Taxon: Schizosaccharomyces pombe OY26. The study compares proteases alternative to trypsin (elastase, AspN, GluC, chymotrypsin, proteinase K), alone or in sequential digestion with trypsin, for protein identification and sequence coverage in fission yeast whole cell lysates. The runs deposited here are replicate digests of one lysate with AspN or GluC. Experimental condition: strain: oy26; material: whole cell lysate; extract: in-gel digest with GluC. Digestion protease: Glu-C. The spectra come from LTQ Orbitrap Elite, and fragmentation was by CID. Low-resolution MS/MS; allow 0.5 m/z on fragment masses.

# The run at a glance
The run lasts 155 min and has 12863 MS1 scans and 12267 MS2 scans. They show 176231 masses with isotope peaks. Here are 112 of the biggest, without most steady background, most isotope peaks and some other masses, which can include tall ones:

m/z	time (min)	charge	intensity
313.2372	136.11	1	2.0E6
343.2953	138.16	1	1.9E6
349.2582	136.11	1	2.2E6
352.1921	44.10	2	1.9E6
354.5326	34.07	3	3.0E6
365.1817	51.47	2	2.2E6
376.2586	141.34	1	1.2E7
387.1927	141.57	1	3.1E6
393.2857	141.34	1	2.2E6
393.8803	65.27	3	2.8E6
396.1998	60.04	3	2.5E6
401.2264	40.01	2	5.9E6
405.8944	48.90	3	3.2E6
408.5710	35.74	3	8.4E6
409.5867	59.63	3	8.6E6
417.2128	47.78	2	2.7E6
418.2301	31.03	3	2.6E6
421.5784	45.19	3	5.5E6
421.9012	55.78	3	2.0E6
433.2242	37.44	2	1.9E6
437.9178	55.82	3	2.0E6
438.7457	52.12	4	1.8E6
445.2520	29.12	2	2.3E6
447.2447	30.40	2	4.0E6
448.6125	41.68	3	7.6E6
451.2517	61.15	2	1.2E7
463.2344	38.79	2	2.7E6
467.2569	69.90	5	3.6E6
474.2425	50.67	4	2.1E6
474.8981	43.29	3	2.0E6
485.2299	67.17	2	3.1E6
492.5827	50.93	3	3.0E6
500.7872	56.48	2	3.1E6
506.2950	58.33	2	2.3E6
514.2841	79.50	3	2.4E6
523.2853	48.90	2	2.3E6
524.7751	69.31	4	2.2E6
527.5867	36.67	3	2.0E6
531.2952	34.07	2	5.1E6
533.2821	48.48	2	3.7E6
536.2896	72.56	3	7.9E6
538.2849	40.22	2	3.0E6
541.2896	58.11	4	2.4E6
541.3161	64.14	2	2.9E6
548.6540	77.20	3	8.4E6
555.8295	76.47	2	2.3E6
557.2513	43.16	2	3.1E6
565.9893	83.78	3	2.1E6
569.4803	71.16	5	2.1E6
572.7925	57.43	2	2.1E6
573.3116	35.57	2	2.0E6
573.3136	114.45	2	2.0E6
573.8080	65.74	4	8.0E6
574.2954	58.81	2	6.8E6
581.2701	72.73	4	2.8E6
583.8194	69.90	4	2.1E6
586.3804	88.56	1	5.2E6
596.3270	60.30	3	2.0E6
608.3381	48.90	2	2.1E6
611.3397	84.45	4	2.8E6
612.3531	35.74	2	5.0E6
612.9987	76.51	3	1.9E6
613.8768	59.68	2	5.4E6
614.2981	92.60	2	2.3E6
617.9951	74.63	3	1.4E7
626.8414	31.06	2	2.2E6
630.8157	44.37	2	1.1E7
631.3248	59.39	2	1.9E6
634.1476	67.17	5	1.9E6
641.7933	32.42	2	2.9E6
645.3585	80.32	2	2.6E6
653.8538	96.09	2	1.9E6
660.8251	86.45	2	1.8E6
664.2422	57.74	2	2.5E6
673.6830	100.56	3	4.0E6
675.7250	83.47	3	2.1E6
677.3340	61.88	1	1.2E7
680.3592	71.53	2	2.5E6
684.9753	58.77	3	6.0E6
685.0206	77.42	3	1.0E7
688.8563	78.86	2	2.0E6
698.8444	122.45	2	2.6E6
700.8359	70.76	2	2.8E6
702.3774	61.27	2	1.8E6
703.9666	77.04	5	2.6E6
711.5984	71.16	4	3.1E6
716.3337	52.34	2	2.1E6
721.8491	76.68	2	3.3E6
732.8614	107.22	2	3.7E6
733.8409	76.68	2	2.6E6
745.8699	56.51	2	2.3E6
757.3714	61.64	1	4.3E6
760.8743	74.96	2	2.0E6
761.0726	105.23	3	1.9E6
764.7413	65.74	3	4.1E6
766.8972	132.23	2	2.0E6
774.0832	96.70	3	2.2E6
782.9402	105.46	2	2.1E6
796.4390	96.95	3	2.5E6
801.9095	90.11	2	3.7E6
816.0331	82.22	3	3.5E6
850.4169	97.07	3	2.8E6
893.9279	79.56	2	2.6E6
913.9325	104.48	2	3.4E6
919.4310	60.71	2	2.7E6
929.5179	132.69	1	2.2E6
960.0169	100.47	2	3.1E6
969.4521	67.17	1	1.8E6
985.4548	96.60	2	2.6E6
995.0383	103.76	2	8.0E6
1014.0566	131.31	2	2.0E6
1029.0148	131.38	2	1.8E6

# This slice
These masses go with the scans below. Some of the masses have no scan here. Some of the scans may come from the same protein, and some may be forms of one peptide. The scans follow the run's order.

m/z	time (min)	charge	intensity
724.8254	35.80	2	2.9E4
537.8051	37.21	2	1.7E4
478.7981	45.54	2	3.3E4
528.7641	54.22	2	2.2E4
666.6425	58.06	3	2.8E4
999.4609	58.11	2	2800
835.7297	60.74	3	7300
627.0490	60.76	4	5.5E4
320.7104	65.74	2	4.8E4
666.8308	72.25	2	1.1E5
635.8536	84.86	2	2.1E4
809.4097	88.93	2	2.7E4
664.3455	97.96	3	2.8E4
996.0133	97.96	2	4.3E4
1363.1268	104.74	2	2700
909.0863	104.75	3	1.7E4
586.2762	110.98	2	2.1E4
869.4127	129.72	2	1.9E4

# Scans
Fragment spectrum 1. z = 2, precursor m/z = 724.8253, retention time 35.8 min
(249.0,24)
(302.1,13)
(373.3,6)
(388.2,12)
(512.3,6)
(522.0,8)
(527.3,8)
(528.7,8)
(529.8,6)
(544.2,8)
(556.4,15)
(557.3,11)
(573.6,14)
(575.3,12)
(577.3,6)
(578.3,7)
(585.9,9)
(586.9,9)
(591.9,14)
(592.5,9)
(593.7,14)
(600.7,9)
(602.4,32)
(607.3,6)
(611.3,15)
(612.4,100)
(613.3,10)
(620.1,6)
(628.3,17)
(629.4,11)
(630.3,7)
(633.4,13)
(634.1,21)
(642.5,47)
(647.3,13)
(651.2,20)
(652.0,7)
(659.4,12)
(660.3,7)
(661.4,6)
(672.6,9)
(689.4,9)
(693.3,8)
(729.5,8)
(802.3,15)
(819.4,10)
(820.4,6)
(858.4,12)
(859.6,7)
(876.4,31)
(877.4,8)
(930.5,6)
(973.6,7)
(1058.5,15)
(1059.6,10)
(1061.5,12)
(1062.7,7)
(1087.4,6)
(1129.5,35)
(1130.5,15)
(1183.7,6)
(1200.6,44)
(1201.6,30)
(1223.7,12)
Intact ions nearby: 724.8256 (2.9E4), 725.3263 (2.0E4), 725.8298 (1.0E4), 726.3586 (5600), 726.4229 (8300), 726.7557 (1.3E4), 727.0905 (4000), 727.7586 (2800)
Top hit: LNC[Carbamidomethyl]GQGGDKQAATE
Assignment confidence: confident
From: Phosphoribosylformylglycinamidine synthase (ade3, O14228)
Explained peaks: 249.0 [y(2)], 302.1 [y(3)-H2O], 388.2 [b(3)], 556.4 [b(5)-NH3 or b(11)-H2O++], 600.7 [b(12)++], 602.4 [y(12)-H2O++ or a(6)], 611.3 [y(12)++], 612.4 [b(6)-H2O], 647.3 [y(6)], 802.3 [b(8)], 819.4 [y(8)], 820.4 [y(8) isotope], 858.4 [y(9)-H2O], 876.4 [y(9)], 877.4 [y(9) isotope], 930.5 [b(9)], 1058.5 [b(10)], 1059.6 [b(10) isotope], 1061.5 [y(11)], 1129.5 [b(11)], 1130.5 [b(11) isotope], 1200.6 [b(12)], 1201.6 [b(12) isotope]

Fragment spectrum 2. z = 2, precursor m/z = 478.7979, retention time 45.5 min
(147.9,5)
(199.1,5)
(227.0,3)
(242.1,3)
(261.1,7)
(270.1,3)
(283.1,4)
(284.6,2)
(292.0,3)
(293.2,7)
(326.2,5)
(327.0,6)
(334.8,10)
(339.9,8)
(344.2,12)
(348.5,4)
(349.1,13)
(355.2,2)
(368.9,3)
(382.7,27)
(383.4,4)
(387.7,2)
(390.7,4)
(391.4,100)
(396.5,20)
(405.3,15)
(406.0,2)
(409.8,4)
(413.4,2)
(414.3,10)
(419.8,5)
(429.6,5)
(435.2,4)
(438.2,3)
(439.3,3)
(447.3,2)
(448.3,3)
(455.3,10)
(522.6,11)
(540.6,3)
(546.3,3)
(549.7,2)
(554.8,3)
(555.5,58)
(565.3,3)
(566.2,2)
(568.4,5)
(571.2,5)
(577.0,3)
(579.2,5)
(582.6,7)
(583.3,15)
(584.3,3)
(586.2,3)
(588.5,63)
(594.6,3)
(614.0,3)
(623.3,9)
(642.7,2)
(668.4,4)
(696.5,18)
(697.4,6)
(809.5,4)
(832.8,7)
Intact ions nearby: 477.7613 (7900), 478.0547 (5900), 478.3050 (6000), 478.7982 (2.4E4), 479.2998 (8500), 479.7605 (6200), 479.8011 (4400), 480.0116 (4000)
Top hit: RLGKQLLE
Assignment confidence: confident
From: Pre-rRNA-processing protein tsr2 (tsr2, Q9UUA9)
Explained peaks: 147.9 [y(1)], 242.1 [a(2)], 261.1 [y(2)], 270.1 [b(2)], 327.0 [b(3)], 344.2 [y(6)++], 405.3 [b(7)++], 438.2 [b(4)-NH3], 455.3 [b(4)], 565.3 [b(5)-H2O], 583.3 [b(5)], 584.3 [b(5) isotope], 696.5 [b(6)], 697.4 [b(6) isotope], 809.5 [b(7)]

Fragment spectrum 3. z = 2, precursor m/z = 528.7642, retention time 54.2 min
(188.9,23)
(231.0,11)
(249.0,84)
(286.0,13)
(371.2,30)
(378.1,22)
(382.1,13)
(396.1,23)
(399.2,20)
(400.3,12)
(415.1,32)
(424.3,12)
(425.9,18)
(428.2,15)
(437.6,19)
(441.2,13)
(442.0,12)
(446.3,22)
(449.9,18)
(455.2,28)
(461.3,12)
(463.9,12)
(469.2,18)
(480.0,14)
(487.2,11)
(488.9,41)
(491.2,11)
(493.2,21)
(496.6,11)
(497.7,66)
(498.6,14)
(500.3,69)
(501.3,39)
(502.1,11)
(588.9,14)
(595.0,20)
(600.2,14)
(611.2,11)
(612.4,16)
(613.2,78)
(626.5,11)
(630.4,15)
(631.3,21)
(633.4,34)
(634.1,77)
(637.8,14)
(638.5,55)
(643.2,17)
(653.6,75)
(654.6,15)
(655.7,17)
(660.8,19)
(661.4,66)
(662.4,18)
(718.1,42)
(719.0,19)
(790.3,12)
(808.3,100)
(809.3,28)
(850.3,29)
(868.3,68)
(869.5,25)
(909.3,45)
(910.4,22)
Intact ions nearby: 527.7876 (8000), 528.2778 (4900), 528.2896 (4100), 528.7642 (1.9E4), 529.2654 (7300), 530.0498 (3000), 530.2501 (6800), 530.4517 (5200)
Top hit: TSGSKSIFTE
Assignment confidence: confident
From: Phosphoribosylformylglycinamidine synthase (ade3, O14228)
Explained peaks: 188.9 [b(2)], 231.0 [y(2)-H2O or b(5)++], 249.0 [y(2)], 396.1 [y(3)], 491.2 [y(4)-H2O], 643.2 [b(7)-H2O], 790.3 [b(8)-H2O], 808.3 [b(8)], 809.3 [b(8) isotope], 850.3 [y(8)-H2O], 868.3 [y(8)], 869.5 [y(8) isotope], 909.3 [b(9)], 910.4 [b(9) isotope]

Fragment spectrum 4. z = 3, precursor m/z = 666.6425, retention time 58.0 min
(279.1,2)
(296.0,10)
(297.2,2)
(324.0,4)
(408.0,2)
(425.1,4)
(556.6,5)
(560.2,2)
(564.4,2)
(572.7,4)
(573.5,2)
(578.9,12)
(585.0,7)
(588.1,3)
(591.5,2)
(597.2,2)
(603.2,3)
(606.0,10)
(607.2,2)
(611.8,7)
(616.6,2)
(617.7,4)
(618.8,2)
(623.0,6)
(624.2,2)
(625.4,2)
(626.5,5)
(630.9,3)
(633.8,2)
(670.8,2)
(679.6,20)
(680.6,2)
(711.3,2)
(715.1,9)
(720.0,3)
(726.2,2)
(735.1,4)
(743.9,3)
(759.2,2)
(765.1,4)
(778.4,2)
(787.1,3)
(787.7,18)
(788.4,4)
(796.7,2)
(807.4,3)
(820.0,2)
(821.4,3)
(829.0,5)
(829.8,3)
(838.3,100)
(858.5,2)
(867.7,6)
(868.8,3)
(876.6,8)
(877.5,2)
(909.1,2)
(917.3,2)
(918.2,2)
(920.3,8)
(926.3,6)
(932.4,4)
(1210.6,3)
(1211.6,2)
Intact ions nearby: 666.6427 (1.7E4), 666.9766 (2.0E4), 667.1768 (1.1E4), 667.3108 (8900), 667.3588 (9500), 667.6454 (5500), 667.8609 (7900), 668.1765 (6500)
Top hit: C[Carbamidomethyl]YTSEPSLKSREPTDVE
Assignment confidence: confident
From: Phosphoribosylformylglycinamidine synthase (ade3, O14228)
Explained peaks: 296.0 [a(2)], 324.0 [b(2)], 425.1 [b(3)], 560.2 [y(5)], 630.9 [y(11)++], 679.6 [y(12)++], 743.9 [y(13)++], 787.7 [y(14)++], 838.3 [y(15)++], 920.3 [b(8)-H2O], 932.4 [y(8)]

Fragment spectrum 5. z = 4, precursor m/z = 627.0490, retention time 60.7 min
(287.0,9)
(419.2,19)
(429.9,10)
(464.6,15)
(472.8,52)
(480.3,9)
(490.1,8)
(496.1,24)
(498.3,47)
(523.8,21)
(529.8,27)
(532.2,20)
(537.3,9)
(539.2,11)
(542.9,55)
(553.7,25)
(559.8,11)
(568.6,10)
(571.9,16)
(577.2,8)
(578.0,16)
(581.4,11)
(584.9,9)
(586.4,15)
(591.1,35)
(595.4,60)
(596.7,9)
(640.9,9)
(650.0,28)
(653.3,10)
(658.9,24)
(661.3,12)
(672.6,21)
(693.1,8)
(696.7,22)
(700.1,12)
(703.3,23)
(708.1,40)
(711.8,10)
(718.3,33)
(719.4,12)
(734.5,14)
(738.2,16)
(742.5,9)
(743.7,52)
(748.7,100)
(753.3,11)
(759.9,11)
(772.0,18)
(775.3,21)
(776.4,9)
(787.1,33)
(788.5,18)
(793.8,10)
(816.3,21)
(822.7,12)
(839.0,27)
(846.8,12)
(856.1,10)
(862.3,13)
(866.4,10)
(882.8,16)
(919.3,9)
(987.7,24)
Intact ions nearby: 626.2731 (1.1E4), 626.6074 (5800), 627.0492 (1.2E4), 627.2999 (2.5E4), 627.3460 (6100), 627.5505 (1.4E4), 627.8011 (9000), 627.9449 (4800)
Top hit: THNHPTAVSPFPGAATGSGGEIRDE
Assignment confidence: confident
From: Phosphoribosylformylglycinamidine synthase (ade3, O14228)
Explained peaks: 419.2 [y(3)], 429.9 [b(8)++ or b(12)+++], 490.1 [b(4)], 532.2 [y(4)], 595.4 [b(11)++], 658.9 [y(14)++ or b(21)+++], 661.3 [y(5)], 672.6 [b(13)++], 708.1 [b(14)++], 718.3 [y(6)], 719.4 [y(6) isotope], 743.7 [b(15)++], 748.7 [b(23)+++], 775.3 [y(7)], 776.4 [y(7) isotope], 787.1 [b(24)+++], 793.8 [b(16)++], 822.7 [b(17)++], 862.3 [y(8)], 919.3 [y(9)], 987.7 [b(21)++]

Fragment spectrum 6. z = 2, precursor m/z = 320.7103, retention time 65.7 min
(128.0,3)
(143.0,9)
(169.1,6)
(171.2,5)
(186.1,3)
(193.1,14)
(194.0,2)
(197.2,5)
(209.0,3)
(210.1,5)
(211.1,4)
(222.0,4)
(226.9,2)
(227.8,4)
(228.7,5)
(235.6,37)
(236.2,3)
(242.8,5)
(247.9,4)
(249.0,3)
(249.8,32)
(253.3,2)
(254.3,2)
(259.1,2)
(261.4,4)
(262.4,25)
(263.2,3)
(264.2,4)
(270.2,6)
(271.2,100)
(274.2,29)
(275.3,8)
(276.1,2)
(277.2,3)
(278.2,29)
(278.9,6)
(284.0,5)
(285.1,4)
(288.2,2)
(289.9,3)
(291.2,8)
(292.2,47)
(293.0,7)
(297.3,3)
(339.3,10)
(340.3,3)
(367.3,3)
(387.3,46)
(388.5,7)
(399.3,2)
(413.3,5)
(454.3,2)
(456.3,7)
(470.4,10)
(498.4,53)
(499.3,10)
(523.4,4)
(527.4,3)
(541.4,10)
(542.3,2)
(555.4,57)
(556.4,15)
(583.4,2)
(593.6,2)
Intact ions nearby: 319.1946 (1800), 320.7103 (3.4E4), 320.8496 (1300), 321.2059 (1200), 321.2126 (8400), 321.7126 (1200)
Top hit: none found

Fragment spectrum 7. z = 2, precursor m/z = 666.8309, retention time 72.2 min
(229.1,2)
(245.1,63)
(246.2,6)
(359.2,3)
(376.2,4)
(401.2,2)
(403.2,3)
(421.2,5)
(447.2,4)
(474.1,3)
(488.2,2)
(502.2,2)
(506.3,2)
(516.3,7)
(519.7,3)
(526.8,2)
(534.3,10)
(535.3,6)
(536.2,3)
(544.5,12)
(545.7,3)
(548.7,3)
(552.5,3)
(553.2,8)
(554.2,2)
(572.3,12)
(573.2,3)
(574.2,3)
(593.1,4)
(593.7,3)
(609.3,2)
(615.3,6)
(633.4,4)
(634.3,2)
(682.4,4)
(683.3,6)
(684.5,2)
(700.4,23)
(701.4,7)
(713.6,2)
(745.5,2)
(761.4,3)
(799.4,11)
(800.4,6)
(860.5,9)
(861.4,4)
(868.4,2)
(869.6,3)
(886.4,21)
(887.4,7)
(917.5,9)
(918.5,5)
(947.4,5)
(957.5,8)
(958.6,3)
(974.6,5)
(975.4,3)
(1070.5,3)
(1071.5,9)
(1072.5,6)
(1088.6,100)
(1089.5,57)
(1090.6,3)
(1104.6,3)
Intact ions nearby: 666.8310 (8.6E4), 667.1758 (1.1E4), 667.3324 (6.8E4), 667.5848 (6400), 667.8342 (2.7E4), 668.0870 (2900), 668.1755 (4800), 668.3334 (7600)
Top hit: LDFASVQRGNPE
Assignment confidence: confident
From: Phosphoribosylformylglycinamidine synthase (ade3, O14228)
Explained peaks: 229.1 [b(2)], 245.1 [y(2)], 359.2 [y(3)], 376.2 [b(3)], 447.2 [b(4)], 506.3 [a(5)], 516.3 [b(5)-H2O], 534.3 [b(5)], 572.3 [y(5)], 573.2 [y(5) isotope], 615.3 [b(6)-H2O], 633.4 [b(6)], 682.4 [y(6)-H2O], 683.3 [y(6)-NH3], 684.5 [y(6)-NH3 isotope], 700.4 [y(6)], 701.4 [y(6) isotope], 761.4 [b(7)], 799.4 [y(7)], 800.4 [y(7) isotope], 868.4 [y(8)-H2O], 886.4 [y(8)], 887.4 [y(8) isotope], 917.5 [b(8)], 918.5 [b(8) isotope], 957.5 [y(9)], 958.6 [y(9) isotope], 974.6 [b(9)], 975.4 [b(9) isotope], 1071.5 [b(10)-NH3], 1072.5 [b(10)-NH3 isotope], 1088.6 [b(10)], 1089.5 [b(10) isotope], 1104.6 [y(10)]

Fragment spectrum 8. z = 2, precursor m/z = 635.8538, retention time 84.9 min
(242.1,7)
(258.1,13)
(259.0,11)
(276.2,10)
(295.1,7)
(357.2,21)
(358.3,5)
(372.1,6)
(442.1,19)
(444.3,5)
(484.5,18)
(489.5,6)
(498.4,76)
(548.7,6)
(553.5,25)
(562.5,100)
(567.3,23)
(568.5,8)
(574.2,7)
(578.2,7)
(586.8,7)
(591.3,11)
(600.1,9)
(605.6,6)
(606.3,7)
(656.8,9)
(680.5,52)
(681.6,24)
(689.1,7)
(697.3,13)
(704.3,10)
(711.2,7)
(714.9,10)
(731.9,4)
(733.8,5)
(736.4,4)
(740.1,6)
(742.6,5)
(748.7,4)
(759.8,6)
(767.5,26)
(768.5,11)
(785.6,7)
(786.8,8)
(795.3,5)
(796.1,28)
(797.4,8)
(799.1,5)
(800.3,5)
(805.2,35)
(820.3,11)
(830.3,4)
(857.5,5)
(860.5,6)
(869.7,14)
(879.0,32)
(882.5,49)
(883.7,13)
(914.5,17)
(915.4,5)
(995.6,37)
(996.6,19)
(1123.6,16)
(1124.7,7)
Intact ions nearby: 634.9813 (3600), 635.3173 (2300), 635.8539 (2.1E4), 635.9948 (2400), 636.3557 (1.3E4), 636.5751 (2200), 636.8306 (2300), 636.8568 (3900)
Top hit: SLRPILSDLQE
Assignment confidence: confident
From: Phosphoribosylformylglycinamidine synthase (ade3, O14228)
Explained peaks: 258.1 [y(2)-H2O], 276.2 [y(2)], 357.2 [b(3)], 358.3 [b(3) isotope], 372.1 [y(3)-NH3], 498.4 [b(9)++], 562.5 [b(10)++], 567.3 [b(5)], 568.5 [b(5) isotope], 574.2 [y(5)-NH3], 591.3 [y(5)], 680.5 [b(6)], 681.6 [b(6) isotope], 704.3 [y(6)], 767.5 [b(7)], 768.5 [b(7) isotope], 882.5 [b(8)], 914.5 [y(8)], 915.4 [y(8) isotope], 995.6 [b(9)], 996.6 [b(9) isotope], 1123.6 [b(10)], 1124.7 [b(10) isotope]

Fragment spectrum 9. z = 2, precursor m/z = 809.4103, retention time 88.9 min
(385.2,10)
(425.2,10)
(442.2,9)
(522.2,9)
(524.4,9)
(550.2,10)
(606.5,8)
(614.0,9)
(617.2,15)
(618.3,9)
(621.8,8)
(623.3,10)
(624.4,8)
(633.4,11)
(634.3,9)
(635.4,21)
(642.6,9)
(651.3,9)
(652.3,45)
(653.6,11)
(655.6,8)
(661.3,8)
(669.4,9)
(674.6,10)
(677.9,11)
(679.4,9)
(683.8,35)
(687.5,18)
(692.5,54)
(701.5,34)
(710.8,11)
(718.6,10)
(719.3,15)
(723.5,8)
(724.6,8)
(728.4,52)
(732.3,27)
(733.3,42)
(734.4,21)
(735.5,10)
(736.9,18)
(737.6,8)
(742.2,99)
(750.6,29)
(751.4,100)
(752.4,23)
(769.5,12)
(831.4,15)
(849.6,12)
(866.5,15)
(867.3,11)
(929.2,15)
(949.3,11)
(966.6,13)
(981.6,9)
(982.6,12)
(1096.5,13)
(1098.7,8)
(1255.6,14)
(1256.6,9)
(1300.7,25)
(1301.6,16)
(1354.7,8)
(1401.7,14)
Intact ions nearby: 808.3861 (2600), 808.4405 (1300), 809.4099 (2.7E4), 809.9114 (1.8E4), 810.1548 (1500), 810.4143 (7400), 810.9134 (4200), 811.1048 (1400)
Top hit: KQQGPIVDDDGFTVV
Assignment confidence: confident
From: Pre-rRNA-processing protein tsr2 (tsr2, Q9UUA9)
Explained peaks: 385.2 [b(3)], 425.2 [b(4)-NH3], 442.2 [b(4)], 522.2 [y(5) or b(5)-NH3], 635.4 [b(6)-NH3], 652.3 [b(6)], 701.5 [b(13)++], 751.4 [b(7)], 866.5 [b(8)], 966.6 [y(9)], 981.6 [b(9)], 1096.5 [b(10)], 1300.7 [b(12)], 1301.6 [b(12) isotope], 1401.7 [b(13)]

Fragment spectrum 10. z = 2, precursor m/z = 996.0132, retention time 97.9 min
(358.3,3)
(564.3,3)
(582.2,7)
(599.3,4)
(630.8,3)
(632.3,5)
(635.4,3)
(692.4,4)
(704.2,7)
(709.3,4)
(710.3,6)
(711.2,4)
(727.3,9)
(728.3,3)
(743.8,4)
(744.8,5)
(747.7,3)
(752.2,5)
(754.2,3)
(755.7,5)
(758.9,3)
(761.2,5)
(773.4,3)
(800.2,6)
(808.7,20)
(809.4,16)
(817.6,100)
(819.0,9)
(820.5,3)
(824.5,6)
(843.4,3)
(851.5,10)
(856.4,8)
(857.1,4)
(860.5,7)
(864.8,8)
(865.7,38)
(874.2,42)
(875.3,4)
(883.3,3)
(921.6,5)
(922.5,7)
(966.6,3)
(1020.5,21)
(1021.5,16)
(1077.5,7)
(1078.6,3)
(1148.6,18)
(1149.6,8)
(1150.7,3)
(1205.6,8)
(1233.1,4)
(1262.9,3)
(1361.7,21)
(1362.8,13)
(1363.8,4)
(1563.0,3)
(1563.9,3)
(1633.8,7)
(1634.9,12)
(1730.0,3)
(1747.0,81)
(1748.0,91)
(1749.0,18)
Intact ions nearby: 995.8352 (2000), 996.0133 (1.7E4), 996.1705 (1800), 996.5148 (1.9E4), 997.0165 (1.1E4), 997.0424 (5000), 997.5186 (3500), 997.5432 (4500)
Top hit: NIIQSIHDVGAGGVSNALPE
Assignment confidence: confident
From: Phosphoribosylformylglycinamidine synthase (ade3, O14228)
Explained peaks: 358.3 [y(3)], 817.6 [b(17)++], 843.4 [y(9)], 874.2 [b(18)++], 921.6 [b(8)], 1020.5 [b(9)], 1021.5 [b(9) isotope], 1077.5 [b(10)], 1078.6 [b(10) isotope], 1148.6 [b(11)], 1149.6 [b(11) isotope], 1205.6 [b(12)], 1361.7 [b(14)], 1362.8 [b(14) isotope], 1730.0 [b(18)-NH3], 1747.0 [b(18)], 1748.0 [b(18) isotope]

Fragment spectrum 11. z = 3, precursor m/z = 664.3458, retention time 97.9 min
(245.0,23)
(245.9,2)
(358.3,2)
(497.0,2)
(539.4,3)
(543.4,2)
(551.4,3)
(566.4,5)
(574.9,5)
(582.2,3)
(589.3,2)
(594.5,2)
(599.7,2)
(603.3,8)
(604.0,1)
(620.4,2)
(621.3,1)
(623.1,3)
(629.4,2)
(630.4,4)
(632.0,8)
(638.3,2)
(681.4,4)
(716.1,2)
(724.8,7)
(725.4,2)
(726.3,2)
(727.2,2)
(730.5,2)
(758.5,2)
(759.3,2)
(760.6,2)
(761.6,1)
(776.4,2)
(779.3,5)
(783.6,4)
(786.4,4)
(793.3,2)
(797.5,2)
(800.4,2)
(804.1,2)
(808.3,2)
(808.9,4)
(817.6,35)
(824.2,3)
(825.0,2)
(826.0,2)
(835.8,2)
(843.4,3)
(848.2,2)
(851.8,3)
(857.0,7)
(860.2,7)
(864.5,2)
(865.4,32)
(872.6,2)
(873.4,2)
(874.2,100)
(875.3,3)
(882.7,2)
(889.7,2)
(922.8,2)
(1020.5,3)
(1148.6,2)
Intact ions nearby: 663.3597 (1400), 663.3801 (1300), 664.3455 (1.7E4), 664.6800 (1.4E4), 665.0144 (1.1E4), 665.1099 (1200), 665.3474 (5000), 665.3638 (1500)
Same neutral mass as scan 10, in a different charge state and at about the same time. The peaks in common include scan 10's b(9), b(11), b(17)++, b(18)++ and y(9).
Top hit: NIIQSIHDVGAGGVSNALPE
Assignment confidence: confident
From: Phosphoribosylformylglycinamidine synthase (ade3, O14228)
Explained peaks: 245.0 [y(2)], 574.9 [b(11)++], 603.3 [b(12)++], 630.4 [y(6)], 632.0 [b(13)++], 681.4 [b(14)++], 724.8 [b(15)++], 786.4 [y(8)], 817.6 [b(17)++], 843.4 [y(9)], 865.4 [b(18)-H2O++ or b(18)-NH3++], 874.2 [b(18)++], 882.7 [y(18)++], 1020.5 [b(9)], 1148.6 [b(11)]

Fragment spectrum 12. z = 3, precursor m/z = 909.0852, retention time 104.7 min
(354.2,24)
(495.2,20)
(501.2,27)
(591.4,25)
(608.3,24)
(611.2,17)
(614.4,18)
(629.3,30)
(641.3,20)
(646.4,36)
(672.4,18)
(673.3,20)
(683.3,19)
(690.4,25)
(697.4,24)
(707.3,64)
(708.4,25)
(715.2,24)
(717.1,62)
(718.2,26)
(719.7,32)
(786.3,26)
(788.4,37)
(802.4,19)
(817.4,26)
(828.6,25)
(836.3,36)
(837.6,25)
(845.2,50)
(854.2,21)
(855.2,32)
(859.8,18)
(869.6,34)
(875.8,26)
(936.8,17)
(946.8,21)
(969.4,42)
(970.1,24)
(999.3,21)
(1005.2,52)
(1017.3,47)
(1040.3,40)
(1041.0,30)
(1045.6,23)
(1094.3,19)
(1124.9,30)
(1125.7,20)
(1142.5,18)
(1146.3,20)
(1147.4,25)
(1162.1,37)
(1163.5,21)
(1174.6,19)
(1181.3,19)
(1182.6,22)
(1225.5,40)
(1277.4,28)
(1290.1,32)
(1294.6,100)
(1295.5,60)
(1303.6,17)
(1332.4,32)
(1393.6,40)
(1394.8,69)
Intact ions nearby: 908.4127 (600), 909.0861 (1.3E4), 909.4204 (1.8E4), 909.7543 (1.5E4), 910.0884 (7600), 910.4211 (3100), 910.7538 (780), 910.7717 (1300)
Top hit: SNPPVLVEDETIVDAEDGGAAQNQQE
Assignment confidence: confident
From: Pre-rRNA-processing protein tsr2 (tsr2, Q9UUA9)
Explained peaks: 495.2 [b(5)], 608.3 [b(6)], 697.4 [b(13)++], 707.3 [b(7)], 708.4 [b(7) isotope], 717.1 [y(6)], 718.2 [y(6) isotope], 836.3 [b(8)], 845.2 [y(8)], 855.2 [b(16)++], 969.4 [b(19)++], 999.3 [y(10)-H2O], 1005.2 [b(20)++], 1017.3 [y(10)], 1040.3 [b(21)++], 1146.3 [y(11)], 1163.5 [b(11)-H2O], 1181.3 [b(11)], 1225.5 [b(24)++], 1290.1 [b(25)++], 1294.6 [b(12)], 1295.5 [b(12) isotope], 1332.4 [y(13)], 1393.6 [b(13)]

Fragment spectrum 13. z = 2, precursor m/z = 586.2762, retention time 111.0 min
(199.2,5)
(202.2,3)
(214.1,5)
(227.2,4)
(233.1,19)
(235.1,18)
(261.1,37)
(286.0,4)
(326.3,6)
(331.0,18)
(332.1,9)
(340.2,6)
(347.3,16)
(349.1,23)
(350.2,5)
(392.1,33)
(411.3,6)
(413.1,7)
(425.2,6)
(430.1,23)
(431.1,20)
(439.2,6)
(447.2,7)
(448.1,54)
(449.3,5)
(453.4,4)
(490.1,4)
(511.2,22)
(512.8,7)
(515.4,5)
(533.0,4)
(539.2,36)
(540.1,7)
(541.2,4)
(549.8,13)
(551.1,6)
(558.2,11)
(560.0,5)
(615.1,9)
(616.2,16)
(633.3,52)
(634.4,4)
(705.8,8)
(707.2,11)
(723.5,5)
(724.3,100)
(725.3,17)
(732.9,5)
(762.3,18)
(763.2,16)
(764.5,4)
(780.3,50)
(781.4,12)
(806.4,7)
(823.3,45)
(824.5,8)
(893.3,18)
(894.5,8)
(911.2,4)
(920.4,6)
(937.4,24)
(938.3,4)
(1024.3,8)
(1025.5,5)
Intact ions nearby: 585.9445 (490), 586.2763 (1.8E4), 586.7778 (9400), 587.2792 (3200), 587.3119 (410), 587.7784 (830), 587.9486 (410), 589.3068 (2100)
Top hit: LFMFGQVNSE
Assignment confidence: confident
From: Phosphoribosylformylglycinamidine synthase (ade3, O14228)
Explained peaks: 233.1 [a(2)], 235.1 [y(2)], 261.1 [b(2)], 331.0 [y(3)-H2O], 349.1 [y(3)], 350.2 [y(3) isotope], 392.1 [b(3)], 430.1 [y(4)-H2O], 448.1 [y(4)], 511.2 [a(4)], 539.2 [b(4)], 540.1 [b(4) isotope], 558.2 [y(5)-H2O], 615.1 [y(6)-H2O], 616.2 [y(6)-NH3], 633.3 [y(6)], 634.4 [y(6) isotope], 707.2 [b(6)-NH3], 724.3 [b(6)], 725.3 [b(6) isotope], 762.3 [y(7)-H2O], 780.3 [y(7)], 781.4 [y(7) isotope], 806.4 [b(7)-NH3], 823.3 [b(7)], 824.5 [b(7) isotope], 893.3 [y(8)-H2O], 894.5 [y(8)-H2O isotope], 920.4 [b(8)-NH3], 937.4 [b(8)], 938.3 [b(8) isotope]

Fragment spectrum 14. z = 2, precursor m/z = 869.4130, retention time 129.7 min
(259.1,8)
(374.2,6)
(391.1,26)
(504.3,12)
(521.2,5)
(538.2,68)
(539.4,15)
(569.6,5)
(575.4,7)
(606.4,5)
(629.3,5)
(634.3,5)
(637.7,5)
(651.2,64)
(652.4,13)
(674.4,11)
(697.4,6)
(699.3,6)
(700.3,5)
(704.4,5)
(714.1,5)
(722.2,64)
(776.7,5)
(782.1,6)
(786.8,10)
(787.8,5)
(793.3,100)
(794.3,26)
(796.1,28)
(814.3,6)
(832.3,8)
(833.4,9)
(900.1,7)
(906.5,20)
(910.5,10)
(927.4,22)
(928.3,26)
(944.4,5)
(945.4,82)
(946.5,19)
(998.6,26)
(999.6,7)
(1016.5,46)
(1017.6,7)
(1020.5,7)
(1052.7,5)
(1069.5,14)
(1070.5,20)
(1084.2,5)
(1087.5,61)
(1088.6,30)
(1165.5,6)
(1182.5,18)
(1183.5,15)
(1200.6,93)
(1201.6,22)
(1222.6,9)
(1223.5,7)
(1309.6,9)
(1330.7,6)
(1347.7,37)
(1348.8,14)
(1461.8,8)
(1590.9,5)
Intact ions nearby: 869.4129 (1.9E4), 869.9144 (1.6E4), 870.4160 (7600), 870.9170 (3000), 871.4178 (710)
Top hit: LDSLSSDNIAALFNEE
Assignment confidence: confident
From: Phosphoribosylformylglycinamidine synthase (ade3, O14228)
Explained peaks: 259.1 [y(2)-H2O], 391.1 [y(3)], 521.2 [y(4)-NH3], 538.2 [y(4)], 575.4 [a(6)], 634.3 [y(5)-NH3], 651.2 [y(5)], 704.4 [y(6)-H2O], 722.2 [y(6)], 793.3 [y(7)], 794.3 [y(7) isotope], 814.3 [b(8)-H2O], 832.3 [b(8)], 906.5 [y(8)], 927.4 [b(9)-H2O], 928.3 [b(9)-NH3], 945.4 [b(9)], 946.5 [b(9) isotope], 998.6 [b(10)-H2O], 999.6 [b(10)-H2O isotope], 1016.5 [b(10)], 1017.6 [b(10) isotope], 1020.5 [y(9)], 1069.5 [b(11)-H2O], 1070.5 [b(11)-NH3], 1087.5 [b(11)], 1088.6 [b(11) isotope], 1182.5 [b(12)-H2O], 1200.6 [b(12)], 1201.6 [b(12) isotope], 1222.6 [y(11)], 1223.5 [y(11) isotope], 1309.6 [y(12)], 1330.7 [b(13)-NH3], 1347.7 [b(13)], 1348.8 [b(13) isotope], 1461.8 [b(14)], 1590.9 [b(15)]

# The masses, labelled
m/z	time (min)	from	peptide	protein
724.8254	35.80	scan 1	LNC[Carbamidomethyl]GQGGDKQAATE	ade3
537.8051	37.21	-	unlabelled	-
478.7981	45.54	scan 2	RLGKQLLE	tsr2
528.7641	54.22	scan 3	TSGSKSIFTE	ade3
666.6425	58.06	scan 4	C[Carbamidomethyl]YTSEPSLKSREPTDVE	ade3
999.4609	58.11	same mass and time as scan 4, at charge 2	C[Carbamidomethyl]YTSEPSLKSREPTDVE	ade3
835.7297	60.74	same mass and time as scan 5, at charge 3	THNHPTAVSPFPGAATGSGGEIRDE	ade3
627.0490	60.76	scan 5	THNHPTAVSPFPGAATGSGGEIRDE	ade3
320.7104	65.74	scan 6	unlabelled	-
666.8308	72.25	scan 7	LDFASVQRGNPE	ade3
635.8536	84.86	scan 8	SLRPILSDLQE	ade3
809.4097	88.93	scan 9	KQQGPIVDDDGFTVV	tsr2
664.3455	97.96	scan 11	NIIQSIHDVGAGGVSNALPE	ade3
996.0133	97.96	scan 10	NIIQSIHDVGAGGVSNALPE	ade3
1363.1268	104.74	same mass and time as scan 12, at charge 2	SNPPVLVEDETIVDAEDGGAAQNQQE	tsr2
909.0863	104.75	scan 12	SNPPVLVEDETIVDAEDGGAAQNQQE	tsr2
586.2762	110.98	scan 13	LFMFGQVNSE	ade3
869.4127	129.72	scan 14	LDSLSSDNIAALFNEE	ade3

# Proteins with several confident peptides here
- Scans 1, 3, 4, 5, 7, 8, 10, 11, 13 and 14: 9 peptides of Phosphoribosylformylglycinamidine synthase (ade3, O14228). These scans cover residues 49-59, 159-172, 196-222, 300-324, 471-482, 500-519, 928-943 and 1198-1207 of its 1323 residues.
- Scans 2, 9 and 12: 3 peptides of Pre-rRNA-processing protein tsr2 (tsr2, Q9UUA9). These scans cover residues 115-122 and 134-174 of its 179 residues.